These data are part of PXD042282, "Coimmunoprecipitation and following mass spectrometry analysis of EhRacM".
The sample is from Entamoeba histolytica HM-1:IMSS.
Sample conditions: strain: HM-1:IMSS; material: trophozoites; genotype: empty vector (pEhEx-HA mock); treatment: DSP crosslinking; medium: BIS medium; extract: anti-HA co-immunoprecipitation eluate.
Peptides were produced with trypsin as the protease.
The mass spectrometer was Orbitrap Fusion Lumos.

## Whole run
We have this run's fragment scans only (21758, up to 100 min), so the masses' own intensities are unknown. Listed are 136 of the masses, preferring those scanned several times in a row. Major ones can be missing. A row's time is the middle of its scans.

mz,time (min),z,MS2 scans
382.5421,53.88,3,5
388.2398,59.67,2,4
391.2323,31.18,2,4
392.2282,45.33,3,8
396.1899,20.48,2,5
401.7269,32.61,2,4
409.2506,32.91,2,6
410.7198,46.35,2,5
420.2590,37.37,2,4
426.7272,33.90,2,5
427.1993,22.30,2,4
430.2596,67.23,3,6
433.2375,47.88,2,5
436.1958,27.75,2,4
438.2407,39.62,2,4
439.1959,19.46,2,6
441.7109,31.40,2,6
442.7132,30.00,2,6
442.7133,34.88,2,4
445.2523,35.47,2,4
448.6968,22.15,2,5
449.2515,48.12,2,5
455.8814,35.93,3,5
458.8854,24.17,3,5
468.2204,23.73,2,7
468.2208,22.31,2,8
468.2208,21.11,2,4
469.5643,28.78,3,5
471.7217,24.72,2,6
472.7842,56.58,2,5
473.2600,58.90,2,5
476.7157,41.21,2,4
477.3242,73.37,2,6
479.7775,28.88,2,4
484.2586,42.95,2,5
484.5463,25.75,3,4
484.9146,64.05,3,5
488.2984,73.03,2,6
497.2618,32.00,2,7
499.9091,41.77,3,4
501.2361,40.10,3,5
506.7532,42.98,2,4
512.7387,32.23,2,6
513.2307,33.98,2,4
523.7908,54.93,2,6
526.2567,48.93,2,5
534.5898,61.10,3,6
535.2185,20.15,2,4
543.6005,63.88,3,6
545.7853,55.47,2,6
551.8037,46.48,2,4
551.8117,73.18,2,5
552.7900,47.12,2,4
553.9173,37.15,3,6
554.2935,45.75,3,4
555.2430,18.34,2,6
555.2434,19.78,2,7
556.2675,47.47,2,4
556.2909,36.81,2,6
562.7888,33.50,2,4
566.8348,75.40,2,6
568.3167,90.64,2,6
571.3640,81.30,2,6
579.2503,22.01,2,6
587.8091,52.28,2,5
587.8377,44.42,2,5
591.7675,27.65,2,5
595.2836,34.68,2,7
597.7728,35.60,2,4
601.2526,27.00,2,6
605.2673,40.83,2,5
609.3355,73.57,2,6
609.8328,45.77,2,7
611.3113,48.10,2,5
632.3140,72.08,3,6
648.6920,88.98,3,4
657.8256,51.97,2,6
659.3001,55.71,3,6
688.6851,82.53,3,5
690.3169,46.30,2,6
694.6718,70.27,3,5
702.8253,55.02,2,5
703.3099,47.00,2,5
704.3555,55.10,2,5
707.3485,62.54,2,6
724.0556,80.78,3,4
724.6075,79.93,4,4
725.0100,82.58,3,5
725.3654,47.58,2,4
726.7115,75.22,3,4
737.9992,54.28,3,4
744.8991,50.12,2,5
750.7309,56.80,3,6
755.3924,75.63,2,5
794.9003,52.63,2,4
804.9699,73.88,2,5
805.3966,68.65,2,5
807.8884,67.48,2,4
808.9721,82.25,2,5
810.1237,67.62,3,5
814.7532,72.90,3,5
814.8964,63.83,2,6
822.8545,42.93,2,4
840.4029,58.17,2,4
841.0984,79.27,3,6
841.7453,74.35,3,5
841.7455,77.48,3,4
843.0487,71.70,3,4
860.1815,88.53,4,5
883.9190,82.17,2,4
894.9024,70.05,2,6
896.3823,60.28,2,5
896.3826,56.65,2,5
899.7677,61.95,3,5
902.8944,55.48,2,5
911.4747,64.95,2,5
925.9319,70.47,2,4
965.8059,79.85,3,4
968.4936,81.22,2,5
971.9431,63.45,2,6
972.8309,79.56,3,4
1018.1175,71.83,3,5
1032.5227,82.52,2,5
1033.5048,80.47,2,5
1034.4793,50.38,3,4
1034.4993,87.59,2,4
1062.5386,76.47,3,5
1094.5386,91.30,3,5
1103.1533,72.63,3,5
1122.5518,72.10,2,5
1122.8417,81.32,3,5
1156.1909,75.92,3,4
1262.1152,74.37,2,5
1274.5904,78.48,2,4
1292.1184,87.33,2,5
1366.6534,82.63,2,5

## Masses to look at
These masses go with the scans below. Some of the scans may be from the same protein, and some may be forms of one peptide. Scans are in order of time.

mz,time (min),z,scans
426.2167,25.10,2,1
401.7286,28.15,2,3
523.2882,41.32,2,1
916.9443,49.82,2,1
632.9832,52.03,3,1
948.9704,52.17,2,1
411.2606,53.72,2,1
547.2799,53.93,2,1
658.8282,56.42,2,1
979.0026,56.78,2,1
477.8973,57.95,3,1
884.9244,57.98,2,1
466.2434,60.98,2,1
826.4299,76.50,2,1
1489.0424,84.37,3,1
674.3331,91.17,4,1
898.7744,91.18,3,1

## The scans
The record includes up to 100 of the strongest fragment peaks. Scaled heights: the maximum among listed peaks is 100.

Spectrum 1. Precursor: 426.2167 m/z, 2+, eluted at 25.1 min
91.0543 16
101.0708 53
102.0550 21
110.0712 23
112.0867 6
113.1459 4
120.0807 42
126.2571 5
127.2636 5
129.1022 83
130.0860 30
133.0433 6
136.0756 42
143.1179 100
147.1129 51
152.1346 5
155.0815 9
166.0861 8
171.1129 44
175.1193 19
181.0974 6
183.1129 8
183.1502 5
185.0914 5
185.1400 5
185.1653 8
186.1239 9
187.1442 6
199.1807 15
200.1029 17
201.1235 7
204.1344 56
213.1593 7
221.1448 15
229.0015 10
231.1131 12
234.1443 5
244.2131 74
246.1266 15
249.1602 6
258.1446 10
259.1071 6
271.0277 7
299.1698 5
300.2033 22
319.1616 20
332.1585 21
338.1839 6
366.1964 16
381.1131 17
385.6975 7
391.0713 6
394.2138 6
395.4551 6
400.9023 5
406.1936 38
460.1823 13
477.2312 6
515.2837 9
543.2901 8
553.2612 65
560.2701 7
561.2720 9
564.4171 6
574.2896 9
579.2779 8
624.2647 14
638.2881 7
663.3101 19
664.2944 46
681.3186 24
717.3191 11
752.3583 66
Peak identities:
a2	143.12
y1-H2O	129.10
y7	752.36
y5	553.26
y2	204.13
Imm-Q	101.07
y1	147.11
y6-NH3	664.29
b2	171.11
Imm-F	120.08
y4	406.19
y1-NH3	130.09
y6	681.32
y6-H2O++	332.16
y3	319.16
y6-H2O	663.31
AQ internal	200.10
y2-H2O	186.12
b3	299.17
Proposed peptide: VAQFSN(deam)GK
Probability: 99%

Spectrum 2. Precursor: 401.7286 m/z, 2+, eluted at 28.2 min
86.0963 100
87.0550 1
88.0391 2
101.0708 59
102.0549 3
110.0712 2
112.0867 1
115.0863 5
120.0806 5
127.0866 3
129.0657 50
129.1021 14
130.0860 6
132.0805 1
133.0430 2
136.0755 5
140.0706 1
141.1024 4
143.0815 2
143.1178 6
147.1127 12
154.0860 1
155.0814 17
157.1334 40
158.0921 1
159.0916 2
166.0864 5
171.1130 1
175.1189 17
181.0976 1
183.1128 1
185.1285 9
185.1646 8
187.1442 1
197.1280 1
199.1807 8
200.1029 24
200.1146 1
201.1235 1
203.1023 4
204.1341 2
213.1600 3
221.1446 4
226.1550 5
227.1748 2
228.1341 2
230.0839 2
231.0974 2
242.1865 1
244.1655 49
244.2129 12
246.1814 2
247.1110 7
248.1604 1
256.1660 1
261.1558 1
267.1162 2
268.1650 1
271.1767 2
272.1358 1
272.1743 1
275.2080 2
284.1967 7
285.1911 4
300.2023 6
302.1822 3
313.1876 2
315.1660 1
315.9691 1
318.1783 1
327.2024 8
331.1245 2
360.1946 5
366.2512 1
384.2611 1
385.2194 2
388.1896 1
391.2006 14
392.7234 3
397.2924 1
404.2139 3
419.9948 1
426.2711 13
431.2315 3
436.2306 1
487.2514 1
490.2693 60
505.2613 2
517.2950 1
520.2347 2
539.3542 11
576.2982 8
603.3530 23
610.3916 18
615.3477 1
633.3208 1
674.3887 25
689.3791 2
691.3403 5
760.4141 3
Peak identities:
Imm-L/I	86.10
y4	490.27
a2	101.07
b2	129.07
y2	244.17
AI-CO internal	157.13
y6	674.39
b3	200.10
y5	603.35
y6-CH4SO	610.39
y1-H2O	129.10
y3	391.20
y4-CH4SO	426.27
y1	147.11
y5-CH4SO	539.35
AI internal	185.13
IV-CO internal	185.16
y3-CH4SO	327.20
VM(ox) internal	247.11
AIV internal	284.20
y1-NH3	130.09
y2-H2O	226.16
IVM(ox) internal	360.19
AA-CO internal	115.09
a4	285.19
AIVM(ox) internal	431.23
y5++	302.18
p-H2O++	392.72
IV internal	213.16
b4	313.19
AA internal	143.08
AAI internal	256.17
Proposed peptide: GAAIVM(ox)PK
Probability: 99%

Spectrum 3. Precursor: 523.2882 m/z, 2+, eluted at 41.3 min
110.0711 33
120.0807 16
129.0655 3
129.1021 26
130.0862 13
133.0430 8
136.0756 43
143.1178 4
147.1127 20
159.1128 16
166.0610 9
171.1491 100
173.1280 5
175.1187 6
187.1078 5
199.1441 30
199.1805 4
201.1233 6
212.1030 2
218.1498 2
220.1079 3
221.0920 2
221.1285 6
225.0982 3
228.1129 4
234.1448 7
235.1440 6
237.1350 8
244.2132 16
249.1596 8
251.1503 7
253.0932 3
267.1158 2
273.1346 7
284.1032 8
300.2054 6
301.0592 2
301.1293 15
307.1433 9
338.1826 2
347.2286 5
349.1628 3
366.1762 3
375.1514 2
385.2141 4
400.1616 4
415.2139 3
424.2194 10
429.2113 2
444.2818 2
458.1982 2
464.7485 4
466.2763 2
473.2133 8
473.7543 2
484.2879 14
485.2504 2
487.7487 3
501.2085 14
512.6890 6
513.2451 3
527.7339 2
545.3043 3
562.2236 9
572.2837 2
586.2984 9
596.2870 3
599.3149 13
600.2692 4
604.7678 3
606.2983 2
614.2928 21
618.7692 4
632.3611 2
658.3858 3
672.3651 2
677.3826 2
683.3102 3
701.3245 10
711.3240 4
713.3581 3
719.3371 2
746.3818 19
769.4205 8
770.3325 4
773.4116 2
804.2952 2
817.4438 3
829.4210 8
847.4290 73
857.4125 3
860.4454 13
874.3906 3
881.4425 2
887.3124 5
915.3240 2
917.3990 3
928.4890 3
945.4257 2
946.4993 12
Peak identities:
a2	171.15
y7	847.43
Imm-H	110.07
b2	199.14
y1-H2O	129.10
y1	147.11
y6	746.38
Imm-F	120.08
TFDH internal	501.21
y4	484.29
y1-NH3	130.09
y5	599.31
y8	946.50
y7++	424.22
y7-H2O	829.42
y2	234.14
HL internal	251.15
VT internal	201.12
y3	347.23
VT-CO internal	173.13
FDH internal	400.16
y8-H2O++	464.75
FDHL internal	513.25
DH internal	253.09
DHL internal	366.18
y8-H2O	928.49
DH-CO internal	225.10
y7-H2O++	415.21
y4-H2O	466.28
HLS internal	338.18
y8++	473.75
Proposed peptide: VVTFDHLSK
Probability: 99%
Further peaks fit a co-eluting peptide: SVSDIEIQR/2 at m/z 523.78, with y1 175.12, b2 187.11, y4 545.30, y5 658.39, y6 773.41, y7 860.45

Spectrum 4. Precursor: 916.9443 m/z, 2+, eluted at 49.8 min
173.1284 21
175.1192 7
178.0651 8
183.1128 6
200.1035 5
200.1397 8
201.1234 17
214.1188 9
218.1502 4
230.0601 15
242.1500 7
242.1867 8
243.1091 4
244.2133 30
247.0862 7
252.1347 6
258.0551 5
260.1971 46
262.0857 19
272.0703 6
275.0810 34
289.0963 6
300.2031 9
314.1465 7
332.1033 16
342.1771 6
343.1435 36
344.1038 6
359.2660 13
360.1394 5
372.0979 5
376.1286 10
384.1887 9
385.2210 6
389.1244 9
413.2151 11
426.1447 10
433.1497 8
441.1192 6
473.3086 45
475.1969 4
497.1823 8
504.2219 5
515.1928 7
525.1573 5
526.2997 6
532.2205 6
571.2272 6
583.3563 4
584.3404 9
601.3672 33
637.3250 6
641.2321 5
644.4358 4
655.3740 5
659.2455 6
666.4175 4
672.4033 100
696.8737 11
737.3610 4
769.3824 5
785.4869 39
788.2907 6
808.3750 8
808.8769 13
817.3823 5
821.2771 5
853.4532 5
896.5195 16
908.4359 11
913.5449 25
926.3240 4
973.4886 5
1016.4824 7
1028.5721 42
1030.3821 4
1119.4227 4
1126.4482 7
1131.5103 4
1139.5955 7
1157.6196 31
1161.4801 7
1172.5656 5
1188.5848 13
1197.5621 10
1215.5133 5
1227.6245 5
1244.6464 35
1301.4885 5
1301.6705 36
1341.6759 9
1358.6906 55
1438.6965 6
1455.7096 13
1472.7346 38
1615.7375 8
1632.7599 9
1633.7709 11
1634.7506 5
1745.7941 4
Peak identities:
y6	672.40
y13	1358.69
y2	260.20
y4	473.31
y9	1028.57
y7	785.49
y14	1472.73
b3-H2O	343.14
y12	1301.67
y11	1244.65
C(cam)N internal	275.08
y5	601.37
y10	1157.62
y8	913.54
a2	173.13
TC(cam) internal	262.09
b2	201.12
C(cam)NG internal	332.10
y8-NH3	896.52
y14-NH3	1455.71
y15-NH3++ 13C	808.88
y3	359.27
y15 13C	1633.77
AQNV internal	413.22
p-NH3++	908.44
TC(cam)N internal	376.13
NV internal	214.12
y5-NH3	584.34
y13-NH3	1341.68
C(cam)NGG internal	389.12
y15	1632.76
y15-NH3	1615.74
y2-H2O	242.19
TC(cam)NG internal	433.15
y15-NH3++	808.38
QI internal	242.15
C(cam)N-CO internal	247.09
AQN internal	314.15
y10-H2O	1139.60
b11	1161.48
b5-NH3	515.19
b7-NH3	659.25
b5	532.22
b6-H2O	571.23
b8-NH3	788.29
QNV internal	342.18
b2-H2O	183.11
y11-NH3	1227.62
AQ internal	200.10
y6-NH3	655.37
a5	504.22
QN internal	243.11
b10-H2O	1030.38
b4	475.20
Proposed peptide: VTC(cam)NGGSEDQIAQNVIK
Probability: 99%

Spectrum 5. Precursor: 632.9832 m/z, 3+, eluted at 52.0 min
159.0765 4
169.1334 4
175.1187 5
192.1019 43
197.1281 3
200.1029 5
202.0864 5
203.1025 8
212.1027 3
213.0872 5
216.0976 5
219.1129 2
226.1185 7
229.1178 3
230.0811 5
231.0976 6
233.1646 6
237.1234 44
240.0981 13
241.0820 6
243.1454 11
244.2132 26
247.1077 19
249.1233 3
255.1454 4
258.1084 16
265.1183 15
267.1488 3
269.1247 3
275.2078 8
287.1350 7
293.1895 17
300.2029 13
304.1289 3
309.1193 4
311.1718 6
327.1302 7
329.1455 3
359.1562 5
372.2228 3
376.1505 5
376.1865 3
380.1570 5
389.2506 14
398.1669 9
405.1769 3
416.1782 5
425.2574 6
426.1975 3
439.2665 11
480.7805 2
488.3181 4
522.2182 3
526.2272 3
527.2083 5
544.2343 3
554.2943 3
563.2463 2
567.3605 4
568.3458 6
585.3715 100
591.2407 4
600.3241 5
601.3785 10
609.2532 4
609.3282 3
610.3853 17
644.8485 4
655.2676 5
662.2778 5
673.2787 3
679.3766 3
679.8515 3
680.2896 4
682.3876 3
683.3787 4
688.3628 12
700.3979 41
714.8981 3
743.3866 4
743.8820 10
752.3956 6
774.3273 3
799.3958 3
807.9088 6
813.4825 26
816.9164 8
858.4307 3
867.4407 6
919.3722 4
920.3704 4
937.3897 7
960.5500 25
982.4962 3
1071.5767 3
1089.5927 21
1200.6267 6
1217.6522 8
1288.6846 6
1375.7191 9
Peak identities:
y5	585.37
a2	237.12
y6	700.40
y7	813.48
y8	960.55
y9	1089.59
b2-H2O	247.11
y5++	293.19
EQ internal	258.11
b2	265.12
y3	389.25
EQ-H2O internal	240.10
y12++	688.36
NK internal	243.15
PVNK internal	439.27
y13-NH3++	743.88
y12	1375.72
y2	275.21
y10	1217.65
y14++	816.92
TE-CO internal	203.10
b8	937.39
QSA internal	287.14
y15++	867.44
y10-NH3	1200.63
y13++	752.40
y11	1288.68
y5-NH3	568.35
PVN internal	311.17
TE internal	231.10
y14-H2O++	807.91
AQ internal	200.10
b3-H2O	376.15
TEQ internal	359.16
QS internal	216.10
EQSA internal	416.18
b6-H2O	662.28
DP internal	213.09
y10-H2O++	600.32
y13-H2O++	743.39
y11++	644.85
b5	609.25
y4	488.32
SA internal	159.08
b5-H2O	591.24
b6	680.29
b8-NH3	920.37
PV-CO internal	169.13
y6-NH3	683.38
b8-H2O	919.37
y9-H2O	1071.58
PV internal	197.13
QEF internal	405.18
y6-H2O	682.39
y3-NH3	372.22
y15-H2O++	858.43
DPVN internal	426.20
FID internal	376.19
b4	522.22
ID internal	229.12
y10++	609.33
y12-NH3++	679.85
AQE internal	329.15
QSA-H2O internal	269.12
y8++	480.78
Proposed peptide: YTEQSAQEFIDPVNKK
Probability: 99%

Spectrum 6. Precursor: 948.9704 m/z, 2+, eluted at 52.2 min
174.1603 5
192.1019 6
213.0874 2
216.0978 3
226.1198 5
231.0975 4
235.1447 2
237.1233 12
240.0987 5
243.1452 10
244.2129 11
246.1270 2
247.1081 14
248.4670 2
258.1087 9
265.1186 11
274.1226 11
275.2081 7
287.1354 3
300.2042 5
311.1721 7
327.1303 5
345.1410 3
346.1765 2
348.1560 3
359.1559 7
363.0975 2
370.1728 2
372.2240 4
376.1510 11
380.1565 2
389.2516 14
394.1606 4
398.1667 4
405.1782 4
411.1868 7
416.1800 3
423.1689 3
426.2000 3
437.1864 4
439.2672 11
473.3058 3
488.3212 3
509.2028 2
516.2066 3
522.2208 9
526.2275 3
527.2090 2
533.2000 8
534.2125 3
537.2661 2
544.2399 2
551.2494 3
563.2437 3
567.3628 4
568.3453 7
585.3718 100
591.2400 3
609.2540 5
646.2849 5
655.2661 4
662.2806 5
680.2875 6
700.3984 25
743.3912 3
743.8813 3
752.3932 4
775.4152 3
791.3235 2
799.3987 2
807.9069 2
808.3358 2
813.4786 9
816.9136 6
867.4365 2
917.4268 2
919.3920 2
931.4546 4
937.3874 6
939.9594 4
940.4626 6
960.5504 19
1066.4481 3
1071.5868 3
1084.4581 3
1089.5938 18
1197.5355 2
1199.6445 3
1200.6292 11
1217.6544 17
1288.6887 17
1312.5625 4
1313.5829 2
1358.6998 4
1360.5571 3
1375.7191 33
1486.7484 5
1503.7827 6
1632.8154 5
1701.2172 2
Same neutral mass as scan 5, at another charge and at about the same time. The peaks in common include scan 5's y8, y9, y10, y11, y12, y13++, y14++ and y15++.
Peak identities:
y5	585.37
y12	1375.72
y6	700.40
y8	960.55
y9	1089.59
y11	1288.69
y10	1217.65
y3	389.25
b2-H2O	247.11
a2	237.12
b2	265.12
y10-NH3	1200.63
PVNK internal	439.27
b3-H2O	376.15
NK internal	243.15
y7	813.48
b4	522.22
EQ internal	258.11
TEQ internal	359.16
PVN internal	311.17
y5-NH3	568.35
y2	275.21
y14++	816.91
b8	937.39
y13	1503.78
b6	680.29
p-NH3++	940.46
y13-NH3	1486.75
b6-H2O	662.28
y14	1632.82
EQ-H2O internal	240.10
EQS-H2O internal	327.13
b5	609.25
y3-NH3	372.22
y12-NH3	1358.70
b11	1312.56
QEF internal	405.18
b3	394.16
p-H2O++	939.96
TE internal	231.10
y13++	752.39
b9	1084.46
QSA internal	287.14
y13-NH3++	743.88
EQS internal	345.14
b9-H2O	1066.45
y13-H2O++	743.39
DPVN internal	426.20
b5-H2O	591.24
y4	488.32
EQSA internal	416.18
y9-H2O	1071.59
y10-H2O	1199.64
QS internal	216.10
y14-H2O++	807.91
y15++	867.44
DP internal	213.09
b7-NH3	791.32
b10	1197.54
Proposed peptide: YTEQSAQEFIDPVNKK
Probability: 99%

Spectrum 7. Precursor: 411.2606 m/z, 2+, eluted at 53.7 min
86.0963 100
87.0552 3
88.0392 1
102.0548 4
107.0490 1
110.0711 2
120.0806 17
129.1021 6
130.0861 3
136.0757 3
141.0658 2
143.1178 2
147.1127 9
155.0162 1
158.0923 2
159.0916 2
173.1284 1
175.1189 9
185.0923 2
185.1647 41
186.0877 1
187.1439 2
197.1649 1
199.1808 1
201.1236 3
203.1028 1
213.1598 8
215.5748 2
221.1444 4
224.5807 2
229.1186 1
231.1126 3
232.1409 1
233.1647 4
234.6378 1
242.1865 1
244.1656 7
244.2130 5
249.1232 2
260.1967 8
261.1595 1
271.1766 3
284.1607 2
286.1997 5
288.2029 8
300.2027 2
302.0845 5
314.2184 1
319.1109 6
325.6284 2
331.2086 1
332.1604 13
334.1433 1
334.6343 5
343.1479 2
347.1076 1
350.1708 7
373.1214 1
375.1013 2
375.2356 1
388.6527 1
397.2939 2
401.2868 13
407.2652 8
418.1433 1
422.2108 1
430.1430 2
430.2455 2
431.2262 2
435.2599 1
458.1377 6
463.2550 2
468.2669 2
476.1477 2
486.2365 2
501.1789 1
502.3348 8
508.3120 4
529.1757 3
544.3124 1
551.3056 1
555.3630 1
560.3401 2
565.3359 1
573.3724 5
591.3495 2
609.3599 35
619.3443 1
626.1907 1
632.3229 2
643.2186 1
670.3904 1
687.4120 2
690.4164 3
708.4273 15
Peak identities:
Imm-L/I	86.10
a2	185.16
y5	609.36
Imm-F	120.08
y6	708.43
TTF-H2O internal	332.16
y1	147.11
b2	213.16
y3	407.27
y2	260.20
TTF internal	350.17
y1-H2O	129.10
y4	508.31
FL-CO internal	233.16
y6-H2O	690.42
VT internal	201.12
y1-NH3	130.09
TF-H2O internal	231.11
TTFL internal	463.26
TT-H2O internal	185.09
TF internal	249.12
y5-H2O	591.35
y2-H2O	242.19
TT internal	203.10
FL internal	261.16
VT-CO internal	173.13
b5-H2O	544.31
Proposed peptide: IVTTFLK
Probability: 99%

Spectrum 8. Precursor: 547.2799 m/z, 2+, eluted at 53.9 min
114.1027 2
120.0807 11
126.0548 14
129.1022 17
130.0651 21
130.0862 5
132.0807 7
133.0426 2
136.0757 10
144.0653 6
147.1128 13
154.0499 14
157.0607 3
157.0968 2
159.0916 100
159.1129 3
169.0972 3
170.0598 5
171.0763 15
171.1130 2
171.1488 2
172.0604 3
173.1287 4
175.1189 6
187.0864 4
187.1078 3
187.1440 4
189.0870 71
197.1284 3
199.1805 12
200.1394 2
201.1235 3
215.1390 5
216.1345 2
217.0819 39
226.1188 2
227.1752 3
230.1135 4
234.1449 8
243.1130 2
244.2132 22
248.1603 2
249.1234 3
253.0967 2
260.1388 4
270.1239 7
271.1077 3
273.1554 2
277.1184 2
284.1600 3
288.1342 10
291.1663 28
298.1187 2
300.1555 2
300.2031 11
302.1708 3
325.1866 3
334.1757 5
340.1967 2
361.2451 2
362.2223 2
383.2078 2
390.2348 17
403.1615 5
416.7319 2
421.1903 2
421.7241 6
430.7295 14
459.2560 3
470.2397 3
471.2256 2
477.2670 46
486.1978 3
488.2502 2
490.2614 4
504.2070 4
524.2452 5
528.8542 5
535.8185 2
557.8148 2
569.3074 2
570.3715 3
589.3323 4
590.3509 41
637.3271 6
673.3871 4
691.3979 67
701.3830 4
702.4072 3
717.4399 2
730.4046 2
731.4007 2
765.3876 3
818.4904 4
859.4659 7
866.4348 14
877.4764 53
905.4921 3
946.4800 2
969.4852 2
Peak identities:
Imm-W	159.09
a2	189.09
y7	691.40
y8	877.48
y5	477.27
y6	590.35
b2	217.08
y3	291.17
y4	390.23
y1-H2O	129.10
y8-NH3++	430.73
y1	147.11
WT internal	288.13
y2	234.14
WT-H2O internal	270.12
y8-H2O	859.47
TI internal	215.14
b3	403.16
y1-NH3	130.09
IS-CO internal	173.13
b4	504.21
y7-H2O	673.39
WT-CO internal	260.14
TI-CO internal	187.14
TI-H2O internal	197.13
SV-H2O internal	169.10
y5-H2O	459.26
IS internal	201.12
b4-H2O	486.20
SV-CO internal	159.11
SV internal	187.11
TIS-H2O internal	284.16
TIS internal	302.17
WTIS internal	488.25
y3-H2O	273.16
y2-H2O	216.13
VG internal	157.10
Proposed peptide: SEWTISVGSK
Probability: 99%

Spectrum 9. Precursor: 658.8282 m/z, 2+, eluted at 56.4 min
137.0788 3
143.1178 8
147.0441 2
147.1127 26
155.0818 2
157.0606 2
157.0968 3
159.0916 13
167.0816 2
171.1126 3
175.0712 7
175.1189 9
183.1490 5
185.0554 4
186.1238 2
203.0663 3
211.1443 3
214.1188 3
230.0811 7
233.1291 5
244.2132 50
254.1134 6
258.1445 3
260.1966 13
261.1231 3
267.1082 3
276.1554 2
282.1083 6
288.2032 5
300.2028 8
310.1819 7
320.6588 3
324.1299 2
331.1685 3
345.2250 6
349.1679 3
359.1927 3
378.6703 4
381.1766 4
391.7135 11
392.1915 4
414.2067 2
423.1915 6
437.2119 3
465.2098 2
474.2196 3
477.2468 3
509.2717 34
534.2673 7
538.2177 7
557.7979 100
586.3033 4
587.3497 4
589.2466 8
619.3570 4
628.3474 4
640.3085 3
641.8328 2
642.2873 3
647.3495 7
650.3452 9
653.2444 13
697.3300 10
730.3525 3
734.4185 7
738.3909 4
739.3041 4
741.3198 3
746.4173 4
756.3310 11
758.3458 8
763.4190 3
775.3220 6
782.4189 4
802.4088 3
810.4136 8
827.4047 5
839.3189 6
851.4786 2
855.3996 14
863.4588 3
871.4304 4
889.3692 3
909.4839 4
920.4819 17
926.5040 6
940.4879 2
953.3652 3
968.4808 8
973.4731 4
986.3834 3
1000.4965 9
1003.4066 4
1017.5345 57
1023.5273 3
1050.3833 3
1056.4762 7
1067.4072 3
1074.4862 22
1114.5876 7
Peak identities:
y10++	557.80
y9	1017.53
y9++	509.27
y1	147.11
y8	920.48
y2	260.20
a2	175.07
y10	1114.59
y6	734.42
b3-H2O	282.11
PPGE internal	381.18
b2-H2O	185.06
y5	587.35
PPGEFN internal	642.29
y7	863.46
b2	203.07
Proposed peptide: DSPPGEFNNVLK
Probability: 99%
Further peaks fit a co-eluting peptide: YPIEHGIVNNWDDM(ox)EK/3 at m/z 659.30, with b2 261.12, y2 276.16, y3 423.19, y4 538.22, b5 640.31, y5 653.24, b6 697.33, b7 810.41, y6 839.32, b8 909.48, y7 953.37, b9 1023.53, y8 1067.41

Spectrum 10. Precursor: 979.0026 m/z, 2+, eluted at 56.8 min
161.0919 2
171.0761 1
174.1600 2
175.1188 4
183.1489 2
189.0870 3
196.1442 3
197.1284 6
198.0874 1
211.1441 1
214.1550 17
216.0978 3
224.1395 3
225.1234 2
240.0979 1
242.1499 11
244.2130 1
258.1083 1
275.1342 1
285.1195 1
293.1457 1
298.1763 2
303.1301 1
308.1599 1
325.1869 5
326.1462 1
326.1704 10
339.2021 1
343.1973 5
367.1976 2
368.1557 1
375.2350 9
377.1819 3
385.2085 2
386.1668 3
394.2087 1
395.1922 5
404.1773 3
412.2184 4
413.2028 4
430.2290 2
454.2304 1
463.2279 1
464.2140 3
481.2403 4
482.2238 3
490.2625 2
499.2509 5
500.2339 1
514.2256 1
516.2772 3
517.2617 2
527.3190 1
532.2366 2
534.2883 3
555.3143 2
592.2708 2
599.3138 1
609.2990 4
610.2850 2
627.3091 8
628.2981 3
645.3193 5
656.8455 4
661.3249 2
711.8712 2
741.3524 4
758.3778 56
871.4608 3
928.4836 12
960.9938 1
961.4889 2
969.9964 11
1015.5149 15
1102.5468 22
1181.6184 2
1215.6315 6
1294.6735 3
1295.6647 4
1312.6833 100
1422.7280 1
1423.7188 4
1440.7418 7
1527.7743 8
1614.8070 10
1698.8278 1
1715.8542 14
Peak identities:
y13	1312.68
y7	758.38
y11	1102.55
a2	214.16
y10	1015.51
y17	1715.85
y9	928.48
p-H2O++	970.00
b2	242.15
b3-NH3	326.17
y16	1614.81
y3	375.24
y15	1527.77
b6-H2O	627.31
y14	1440.74
y12	1215.63
b3	343.20
b6	645.32
b3-H2O	325.19
b5-H2O	499.25
y14-NH3	1423.72
b4-H2O	412.22
y1	175.12
y13++	656.85
b4-NH3	413.20
y7-NH3	741.35
y13-NH3	1295.66
b2-H2O	224.14
y8	871.46
SQ internal	216.10
TS internal	189.09
y13-H2O	1294.67
TSSQ internal	404.18
b6-NH3	628.30
b5	517.26
y14-H2O++	711.87
y6	661.32
PLSSGL internal	555.31
PLS internal	298.18
TS-CO internal	161.09
b4	430.23
b12-H2O	1181.62
y4	490.26
PL-CO internal	183.15
b2-NH3	225.12
PLSS internal	385.21
y17-NH3	1698.83
SSQ internal	303.13
PL internal	211.14
QPL internal	339.20
y14-H2O	1422.73
SQ-H2O internal	198.09
SSQ-H2O internal	285.12
TS-H2O internal	171.08
b5-NH3	500.23
y12-H2O++	599.31
Proposed peptide: QITSSQPLSSGLPGNDSLR
Probability: 99%

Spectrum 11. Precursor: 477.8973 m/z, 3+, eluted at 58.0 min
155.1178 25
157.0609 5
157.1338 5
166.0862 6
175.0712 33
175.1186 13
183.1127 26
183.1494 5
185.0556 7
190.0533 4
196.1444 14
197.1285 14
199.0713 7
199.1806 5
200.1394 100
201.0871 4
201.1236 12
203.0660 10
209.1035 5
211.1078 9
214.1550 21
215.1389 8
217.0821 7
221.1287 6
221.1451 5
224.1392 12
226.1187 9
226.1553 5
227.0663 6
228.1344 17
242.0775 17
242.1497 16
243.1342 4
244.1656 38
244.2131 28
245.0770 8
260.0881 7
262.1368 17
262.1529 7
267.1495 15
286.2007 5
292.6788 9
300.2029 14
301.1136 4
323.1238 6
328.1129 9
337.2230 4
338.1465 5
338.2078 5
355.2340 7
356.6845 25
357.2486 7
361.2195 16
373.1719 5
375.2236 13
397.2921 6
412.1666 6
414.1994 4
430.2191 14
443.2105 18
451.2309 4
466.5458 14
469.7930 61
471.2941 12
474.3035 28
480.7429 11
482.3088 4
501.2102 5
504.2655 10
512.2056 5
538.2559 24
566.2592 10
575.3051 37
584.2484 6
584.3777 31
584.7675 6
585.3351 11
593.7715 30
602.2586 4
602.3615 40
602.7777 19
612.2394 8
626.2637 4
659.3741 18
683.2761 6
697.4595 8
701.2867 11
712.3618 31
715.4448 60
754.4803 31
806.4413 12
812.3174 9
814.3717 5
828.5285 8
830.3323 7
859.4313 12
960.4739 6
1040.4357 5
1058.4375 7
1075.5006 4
Peak identities:
a2	200.14
y5	575.31
y6	712.36
y10-H2O++	593.77
y6++	356.68
y9++	538.26
y10++	602.78
b2	228.13
y2	262.14
y7++	430.22
y3	375.22
y7	859.43
y8++	480.74
y4	504.27
b2-NH3	211.11
y8	960.47
HAE internal	338.15
b9-NH3	1040.44
DTFH internal	501.21
y9	1075.50
HAEL internal	451.23
Proposed peptide: NIEDTFHAELDK
Probability: 99%
Further peaks fit a co-eluting peptide: DSGLINLPK/2 at m/z 478.78, with b2 203.07, y2 244.17, b3 260.09, y3 357.25, b4 373.17, y4 471.29, y5 584.38, y6 697.46, y7 754.48

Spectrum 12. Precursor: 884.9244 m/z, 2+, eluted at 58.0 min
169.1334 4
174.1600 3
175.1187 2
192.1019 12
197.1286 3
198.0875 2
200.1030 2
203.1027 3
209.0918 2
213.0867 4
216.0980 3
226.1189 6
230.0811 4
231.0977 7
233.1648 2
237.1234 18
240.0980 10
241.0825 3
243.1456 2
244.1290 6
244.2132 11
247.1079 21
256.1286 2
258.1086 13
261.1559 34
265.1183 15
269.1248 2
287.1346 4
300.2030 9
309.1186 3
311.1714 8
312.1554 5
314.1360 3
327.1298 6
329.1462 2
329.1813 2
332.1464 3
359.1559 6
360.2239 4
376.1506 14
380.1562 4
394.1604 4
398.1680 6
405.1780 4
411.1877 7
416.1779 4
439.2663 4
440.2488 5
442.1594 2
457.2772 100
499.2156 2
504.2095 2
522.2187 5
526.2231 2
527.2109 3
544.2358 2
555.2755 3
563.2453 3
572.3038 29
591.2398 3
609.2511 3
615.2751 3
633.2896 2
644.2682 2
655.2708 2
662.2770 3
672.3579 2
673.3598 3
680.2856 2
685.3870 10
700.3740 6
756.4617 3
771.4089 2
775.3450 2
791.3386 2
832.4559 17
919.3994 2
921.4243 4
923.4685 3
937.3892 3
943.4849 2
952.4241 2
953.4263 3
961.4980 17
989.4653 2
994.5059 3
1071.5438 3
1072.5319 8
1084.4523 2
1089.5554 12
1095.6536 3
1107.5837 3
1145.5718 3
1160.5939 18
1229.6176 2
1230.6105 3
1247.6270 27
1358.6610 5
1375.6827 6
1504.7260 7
Relative to scan 6, the neutral mass is about 128.09 Da lighter. The peaks in common include that scan's b2, b3, b4, b5, b6, b8 and b9. Shifted by that mass: scan 6's y3 to 261.16 (y2 here), y4 to 360.22 (y3 here), y5 to 457.28 (y4 here), y6 to 572.30 (y5 here), y7 to 685.39 (y6 here).
Peak identities:
y4	457.28
y2	261.16
y5	572.30
y11	1247.63
b2-H2O	247.11
a2	237.12
y10	1160.59
y7	832.46
y8	961.50
b2	265.12
b3-H2O	376.15
EQ internal	258.11
y9	1089.56
EQ-H2O internal	240.10
y6	685.39
y9-NH3	1072.53
PVN internal	311.17
TE internal	231.10
y13	1504.73
TEQ internal	359.16
y2-NH3	244.13
y12	1375.68
y12-NH3	1358.66
y4-NH3	440.25
DPV internal	312.16
b4	522.22
PV-CO internal	169.13
QEF internal	405.18
EQSA internal	416.18
DP internal	213.09
QSA internal	287.13
b3	394.16
y3	360.22
y4-H2O	439.27
b5-H2O	591.24
QS internal	216.10
PV internal	197.13
y11-NH3	1230.61
b5	609.25
b6-H2O	662.28
y5-NH3	555.28
y9-H2O	1071.54
TE-CO internal	203.10
b8	937.39
b4-H2O	504.21
y2-H2O	243.15
y8-H2O	943.48
b6	680.29
QSA-H2O internal	269.12
y11-H2O	1229.62
QS-H2O internal	198.09
AQE internal	329.15
AQ internal	200.10
b9	1084.45
Proposed peptide: YTEQSAQEFIDPVNK
Probability: 99%

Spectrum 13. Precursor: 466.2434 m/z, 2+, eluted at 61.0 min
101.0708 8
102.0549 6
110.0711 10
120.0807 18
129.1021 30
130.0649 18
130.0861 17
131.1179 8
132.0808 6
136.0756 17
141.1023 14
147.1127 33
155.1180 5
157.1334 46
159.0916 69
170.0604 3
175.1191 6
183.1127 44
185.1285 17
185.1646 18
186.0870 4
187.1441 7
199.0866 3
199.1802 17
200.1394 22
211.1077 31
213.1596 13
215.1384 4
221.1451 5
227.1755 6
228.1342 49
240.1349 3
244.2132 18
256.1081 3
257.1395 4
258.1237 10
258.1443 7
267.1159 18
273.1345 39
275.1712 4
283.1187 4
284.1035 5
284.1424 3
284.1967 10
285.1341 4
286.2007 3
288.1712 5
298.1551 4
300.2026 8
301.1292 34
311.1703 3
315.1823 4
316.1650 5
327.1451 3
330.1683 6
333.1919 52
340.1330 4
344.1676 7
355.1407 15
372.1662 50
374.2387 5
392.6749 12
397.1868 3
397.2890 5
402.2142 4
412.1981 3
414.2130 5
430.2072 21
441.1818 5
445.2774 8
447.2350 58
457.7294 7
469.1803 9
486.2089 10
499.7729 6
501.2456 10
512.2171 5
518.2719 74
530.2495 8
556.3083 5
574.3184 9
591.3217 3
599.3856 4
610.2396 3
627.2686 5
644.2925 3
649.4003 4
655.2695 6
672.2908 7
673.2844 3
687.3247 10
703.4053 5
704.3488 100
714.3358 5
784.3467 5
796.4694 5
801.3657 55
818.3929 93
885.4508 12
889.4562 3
Peak identities:
y5	704.35
y6	818.39
y4	518.27
Imm-W	159.09
y3	447.24
y6-NH3	801.37
y2	333.19
NWA internal	372.17
b2	228.13
NW-CO internal	273.13
NW internal	301.13
y1	147.11
b2-NH3	211.11
y1-H2O	129.10
a2	200.14
y3-NH3	430.21
y1-NH3	130.09
y5-NH3	687.32
y4-NH3	501.25
NWAN internal	486.21
WA internal	258.12
p-NH3++	457.73
y5-NH3++	344.17
b3	414.21
y2-NH3	316.17
AN internal	186.09
y2-H2O	315.18
b3-NH3	397.19
Proposed peptide: INWANWK
Probability: 99%

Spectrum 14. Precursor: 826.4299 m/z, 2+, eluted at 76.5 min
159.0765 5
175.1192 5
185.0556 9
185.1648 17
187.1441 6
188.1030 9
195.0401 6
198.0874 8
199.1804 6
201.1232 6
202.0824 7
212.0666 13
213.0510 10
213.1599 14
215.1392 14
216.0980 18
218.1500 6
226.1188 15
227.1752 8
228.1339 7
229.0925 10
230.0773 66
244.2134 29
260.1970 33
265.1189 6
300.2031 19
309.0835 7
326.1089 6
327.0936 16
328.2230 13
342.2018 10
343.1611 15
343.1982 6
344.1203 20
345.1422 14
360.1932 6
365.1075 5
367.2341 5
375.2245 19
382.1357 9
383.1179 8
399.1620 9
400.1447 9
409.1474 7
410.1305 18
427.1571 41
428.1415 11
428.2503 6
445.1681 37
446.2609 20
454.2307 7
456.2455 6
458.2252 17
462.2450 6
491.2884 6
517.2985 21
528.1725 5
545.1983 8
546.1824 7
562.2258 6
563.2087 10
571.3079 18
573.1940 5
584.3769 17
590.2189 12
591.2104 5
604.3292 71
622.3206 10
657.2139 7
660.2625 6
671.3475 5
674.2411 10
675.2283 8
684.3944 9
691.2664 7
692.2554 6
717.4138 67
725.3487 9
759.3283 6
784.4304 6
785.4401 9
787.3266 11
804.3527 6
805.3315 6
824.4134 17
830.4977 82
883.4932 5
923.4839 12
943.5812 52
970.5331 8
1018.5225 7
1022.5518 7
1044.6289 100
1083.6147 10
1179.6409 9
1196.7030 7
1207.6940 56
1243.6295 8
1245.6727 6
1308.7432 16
Peak identities:
y10	1044.63
y8	830.50
y6	604.33
y7	717.41
b2	230.08
y11	1207.69
y9	943.58
b4-H2O	427.16
b4	445.17
y2	260.20
y5	517.30
b3	344.12
y4	446.26
y3	375.22
NT internal	216.10
y12	1308.74
b3-NH3	327.09
SAAD internal	345.14
TI internal	215.14
b2-H2O	212.07
TII internal	328.22
b5-H2O	590.22
b4-NH3	428.14
b2-NH3	213.05
NN internal	229.09
NT-CO internal	188.10
II internal	227.18
NT-H2O internal	198.09
a2	202.08
b6-H2O	691.27
b6-NH3	692.26
IS internal	201.12
b7-H2O	804.35
II-CO internal	199.18
b3-H2O	326.11
TI-CO internal	187.14
ISAA internal	343.20
b7-NH3	805.33
y4-H2O	428.25
TY internal	265.12
YTII internal	491.29
b5-NH3	591.21
SA internal	159.08
Proposed peptide: DNNTYTIIISAADLK
Probability: 99%

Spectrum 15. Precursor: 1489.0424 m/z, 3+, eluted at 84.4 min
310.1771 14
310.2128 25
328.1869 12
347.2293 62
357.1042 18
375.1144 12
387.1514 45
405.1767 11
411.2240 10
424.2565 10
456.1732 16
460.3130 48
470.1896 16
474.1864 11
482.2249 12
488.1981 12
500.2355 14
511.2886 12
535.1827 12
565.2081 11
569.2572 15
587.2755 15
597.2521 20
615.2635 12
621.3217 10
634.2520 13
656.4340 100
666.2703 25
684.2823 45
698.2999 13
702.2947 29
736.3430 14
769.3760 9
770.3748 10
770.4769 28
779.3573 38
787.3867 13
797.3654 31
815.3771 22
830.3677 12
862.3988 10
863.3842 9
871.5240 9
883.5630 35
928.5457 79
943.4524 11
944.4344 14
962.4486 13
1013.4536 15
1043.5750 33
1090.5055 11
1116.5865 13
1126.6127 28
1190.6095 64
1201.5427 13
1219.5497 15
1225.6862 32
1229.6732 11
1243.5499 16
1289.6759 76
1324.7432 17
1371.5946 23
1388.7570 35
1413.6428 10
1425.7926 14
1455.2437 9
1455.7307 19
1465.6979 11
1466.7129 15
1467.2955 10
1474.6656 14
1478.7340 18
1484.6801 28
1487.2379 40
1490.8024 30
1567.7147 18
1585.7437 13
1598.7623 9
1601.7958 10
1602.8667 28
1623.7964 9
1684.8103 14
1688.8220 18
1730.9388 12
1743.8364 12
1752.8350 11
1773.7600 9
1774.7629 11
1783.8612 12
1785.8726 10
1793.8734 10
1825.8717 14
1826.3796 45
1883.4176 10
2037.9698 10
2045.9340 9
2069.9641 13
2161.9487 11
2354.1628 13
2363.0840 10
Peak identities:
y6	656.43
y9	928.55
y12	1289.68
y11	1190.61
y3	347.23
y4	460.31
b7-H2O	684.28
y31++ 13C	1826.38
VGDD internal	387.15
y26++	1487.24
y13	1388.76
y10	1043.58
y12-CH4SO	1225.69
b8-H2O	797.37
b7	702.29
y11-CH4SO	1126.61
y7	770.48
y15	1602.87
PVI internal	310.21
b8	815.38
b6-H2O	597.25
y26-NH3++	1478.73
y13-CH4SO	1324.74
b11	1219.55
y14-CH4SO	1425.79
b3-H2O	310.18
b9-H2O	944.43
b13-H2O	1474.67
y31++	1825.87
PIC(cam)LHD internal	736.34
b5	500.24
b11-H2O	1201.54
b9	962.45
a8	787.39
GDDS internal	375.11
b5-H2O	482.22
b3	328.19
y16	1730.94
b6	615.26
y30-NH3++	1743.84
FQE internal	405.18
FQEC(cam) internal	565.21
b10	1090.51
NPVI internal	424.26
PIC(cam)LH internal	621.32
y31-CH4SO++	1793.87
y26-CH4SO++	1455.24
y28++	1623.80
y8	871.52
Proposed peptide: EVVGDDSIFQEC(cam)LPIC(cam)LHDYNTEQLTVVM(ox)DGTNPVIISK
Probability: 99%

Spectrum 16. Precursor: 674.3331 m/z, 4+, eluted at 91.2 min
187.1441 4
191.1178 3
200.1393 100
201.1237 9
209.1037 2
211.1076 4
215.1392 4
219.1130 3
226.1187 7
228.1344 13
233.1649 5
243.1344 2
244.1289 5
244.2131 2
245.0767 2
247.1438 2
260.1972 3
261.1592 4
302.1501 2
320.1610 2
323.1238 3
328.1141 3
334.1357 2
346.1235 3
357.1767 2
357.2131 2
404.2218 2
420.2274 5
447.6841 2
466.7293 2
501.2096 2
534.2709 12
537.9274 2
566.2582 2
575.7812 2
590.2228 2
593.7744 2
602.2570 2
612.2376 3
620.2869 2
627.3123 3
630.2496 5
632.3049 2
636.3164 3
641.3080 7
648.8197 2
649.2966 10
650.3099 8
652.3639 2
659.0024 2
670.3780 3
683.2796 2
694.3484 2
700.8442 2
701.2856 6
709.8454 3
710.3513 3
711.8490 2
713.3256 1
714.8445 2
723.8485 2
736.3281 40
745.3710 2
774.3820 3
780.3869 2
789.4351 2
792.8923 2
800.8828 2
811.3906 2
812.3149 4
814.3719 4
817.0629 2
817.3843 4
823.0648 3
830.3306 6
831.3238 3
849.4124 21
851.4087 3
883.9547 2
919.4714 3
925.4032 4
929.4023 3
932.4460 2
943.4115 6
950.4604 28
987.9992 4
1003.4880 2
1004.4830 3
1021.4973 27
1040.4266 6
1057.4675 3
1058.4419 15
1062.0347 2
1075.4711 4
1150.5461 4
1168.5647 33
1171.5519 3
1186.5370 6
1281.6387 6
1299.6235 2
Peak identities:
a2	200.14
y6	736.33
y10	1168.56
y8	950.46
y9	1021.50
y7	849.41
b2	228.13
y4	534.27
y5	649.30
LS internal	201.12
y11	1281.64
b9-NH3	1040.43
y3	420.23
IF-CO internal	233.16
DK internal	244.13
b2-NH3	211.11
IF internal	261.16
TL internal	215.14
y17++	988.00
y10-H2O	1150.55
TL-CO internal	187.14
y16++	919.47
y21+++	823.06
y2	260.20
b9	1057.47
FA internal	219.11
y9-H2O 13C	1004.48
FA-CO internal	191.12
EDT internal	346.12
EDT-H2O internal	328.11
y17+++	659.00
ED internal	245.08
y9-H2O	1003.49
LDK internal	357.21
y8-H2O++	466.73
DTFH internal	501.21
y8-H2O	932.45
FAT internal	320.16
y15++	883.95
FAT-H2O internal	302.15
IE internal	243.13
HA internal	209.10
y10-H2O++	575.78
b3	357.18
Proposed peptide: NIEDTFHAELDKIFATLSDNC(cam)LK
Probability: 99%

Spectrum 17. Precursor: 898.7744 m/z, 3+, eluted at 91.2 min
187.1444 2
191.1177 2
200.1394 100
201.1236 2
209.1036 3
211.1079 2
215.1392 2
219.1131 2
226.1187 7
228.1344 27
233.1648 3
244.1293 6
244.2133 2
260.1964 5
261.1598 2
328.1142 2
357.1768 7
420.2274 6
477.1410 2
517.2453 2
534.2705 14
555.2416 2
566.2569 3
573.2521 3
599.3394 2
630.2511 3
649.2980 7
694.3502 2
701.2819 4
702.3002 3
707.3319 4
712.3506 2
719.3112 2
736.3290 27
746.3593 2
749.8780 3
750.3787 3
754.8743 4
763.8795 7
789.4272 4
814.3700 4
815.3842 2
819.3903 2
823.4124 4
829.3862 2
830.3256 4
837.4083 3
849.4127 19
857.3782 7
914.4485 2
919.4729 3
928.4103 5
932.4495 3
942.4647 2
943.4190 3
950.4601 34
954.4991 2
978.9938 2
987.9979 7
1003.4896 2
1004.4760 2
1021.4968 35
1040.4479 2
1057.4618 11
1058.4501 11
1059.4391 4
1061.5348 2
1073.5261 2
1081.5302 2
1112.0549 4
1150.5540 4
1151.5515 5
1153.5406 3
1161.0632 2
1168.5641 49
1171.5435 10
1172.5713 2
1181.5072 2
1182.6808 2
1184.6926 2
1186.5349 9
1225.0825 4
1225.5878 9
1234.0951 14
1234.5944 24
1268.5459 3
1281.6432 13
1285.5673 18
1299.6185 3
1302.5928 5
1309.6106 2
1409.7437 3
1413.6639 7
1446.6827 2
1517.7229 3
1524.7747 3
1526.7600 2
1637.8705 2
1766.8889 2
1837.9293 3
The same neutral mass as scan 16, in a different charge state and at about the same time. The peaks in common include scan 16's y6, y7, y8, y9, y10, y11, y16++ and y17++.
Peak identities:
a2	200.14
y10	1168.56
y9	1021.50
y8	950.46
b2	228.13
y6	736.33
y21++ 13C	1234.59
y7	849.41
b11	1285.57
y21++	1234.10
y4	534.27
y11	1281.64
b9	1057.46
y21-NH3++	1225.59
b12	1413.66
b3	357.18
y5	649.30
b7	857.38
b13++	763.88
y17++	988.00
DK internal	244.13
y3	420.23
b8	928.41
y2	260.20
y10-NH3	1151.55
y19++	1112.05
y10-H2O	1150.55
y21-H2O++	1225.08
b13-H2O++	754.87
b12++	707.33
IF-CO internal	233.16
HA internal	209.10
y16++	919.47
y13	1524.77
b5	573.25
b14++	837.41
y16	1837.93
b11-NH3	1268.55
y8-H2O	932.45
y12	1409.74
LS internal	201.12
a7	829.39
y15	1766.89
y18++	1061.53
y14	1637.87
y9-H2O	1003.49
y9-NH3	1004.48
y17-H2O++	978.99
b13	1526.76
b2-NH3	211.11
FA-CO internal	191.12
IF internal	261.16
SDNC(cam) internal	477.14
y4-NH3	517.25
b16-H2O++	914.45
y20-NH3++	1161.06
b5-H2O	555.24
FA internal	219.11
TL internal	215.14
TL-CO internal	187.14
Proposed peptide: NIEDTFHAELDKIFATLSDNC(cam)LK
Probability: 99%

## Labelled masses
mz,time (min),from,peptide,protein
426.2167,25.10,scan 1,VAQFSN(deam)GK,F-actin-capping protein subunit alpha (C4M3N6)
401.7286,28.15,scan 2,GAAIVM(ox)PK,F-actin-capping protein subunit alpha (C4M3N6)
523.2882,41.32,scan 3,VVTFDHLSK,F-actin-capping protein subunit alpha (C4M3N6)
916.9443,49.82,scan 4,VTC(cam)NGGSEDQIAQNVIK,F-actin-capping protein subunit alpha (C4M3N6)
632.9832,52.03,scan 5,YTEQSAQEFIDPVNKK,F-actin-capping protein subunit alpha (C4M3N6)
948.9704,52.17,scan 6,YTEQSAQEFIDPVNKK,F-actin-capping protein subunit alpha (C4M3N6)
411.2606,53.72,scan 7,IVTTFLK,F-actin-capping protein subunit alpha (C4M3N6)
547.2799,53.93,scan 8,SEWTISVGSK,F-actin-capping protein subunit alpha (C4M3N6)
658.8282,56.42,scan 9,DSPPGEFNNVLK,F-actin-capping protein subunit alpha (C4M3N6)
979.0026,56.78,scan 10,QITSSQPLSSGLPGNDSLR,F-actin-capping protein subunit alpha (C4M3N6)
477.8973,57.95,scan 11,NIEDTFHAELDK,F-actin-capping protein subunit alpha (C4M3N6)
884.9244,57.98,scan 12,YTEQSAQEFIDPVNK,F-actin-capping protein subunit alpha (C4M3N6)
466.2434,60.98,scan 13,INWANWK,F-actin-capping protein subunit alpha (C4M3N6)
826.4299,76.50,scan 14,DNNTYTIIISAADLK,F-actin-capping protein subunit alpha (C4M3N6)
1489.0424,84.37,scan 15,EVVGDDSIFQEC(cam)LPIC(cam)LHDYNTEQLTVVM(ox)DGTNPVIISK,F-actin-capping protein subunit alpha (C4M3N6)
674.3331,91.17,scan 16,NIEDTFHAELDKIFATLSDNC(cam)LK,F-actin-capping protein subunit alpha (C4M3N6)
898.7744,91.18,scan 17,NIEDTFHAELDKIFATLSDNC(cam)LK,F-actin-capping protein subunit alpha (C4M3N6)

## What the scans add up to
- Scans 1, 2, 3, 4, 5, 6, 7, 8, 9, 10, 11, 12, 13, 14, 15, 16 and 17: 15 peptides of F-actin-capping protein subunit alpha (EHI_033740, C4M3N6). These scans cover residues 10-28, 32-114, 132-162, 165-174, 203-219, 223-245 and 258-264 of its 270 residues.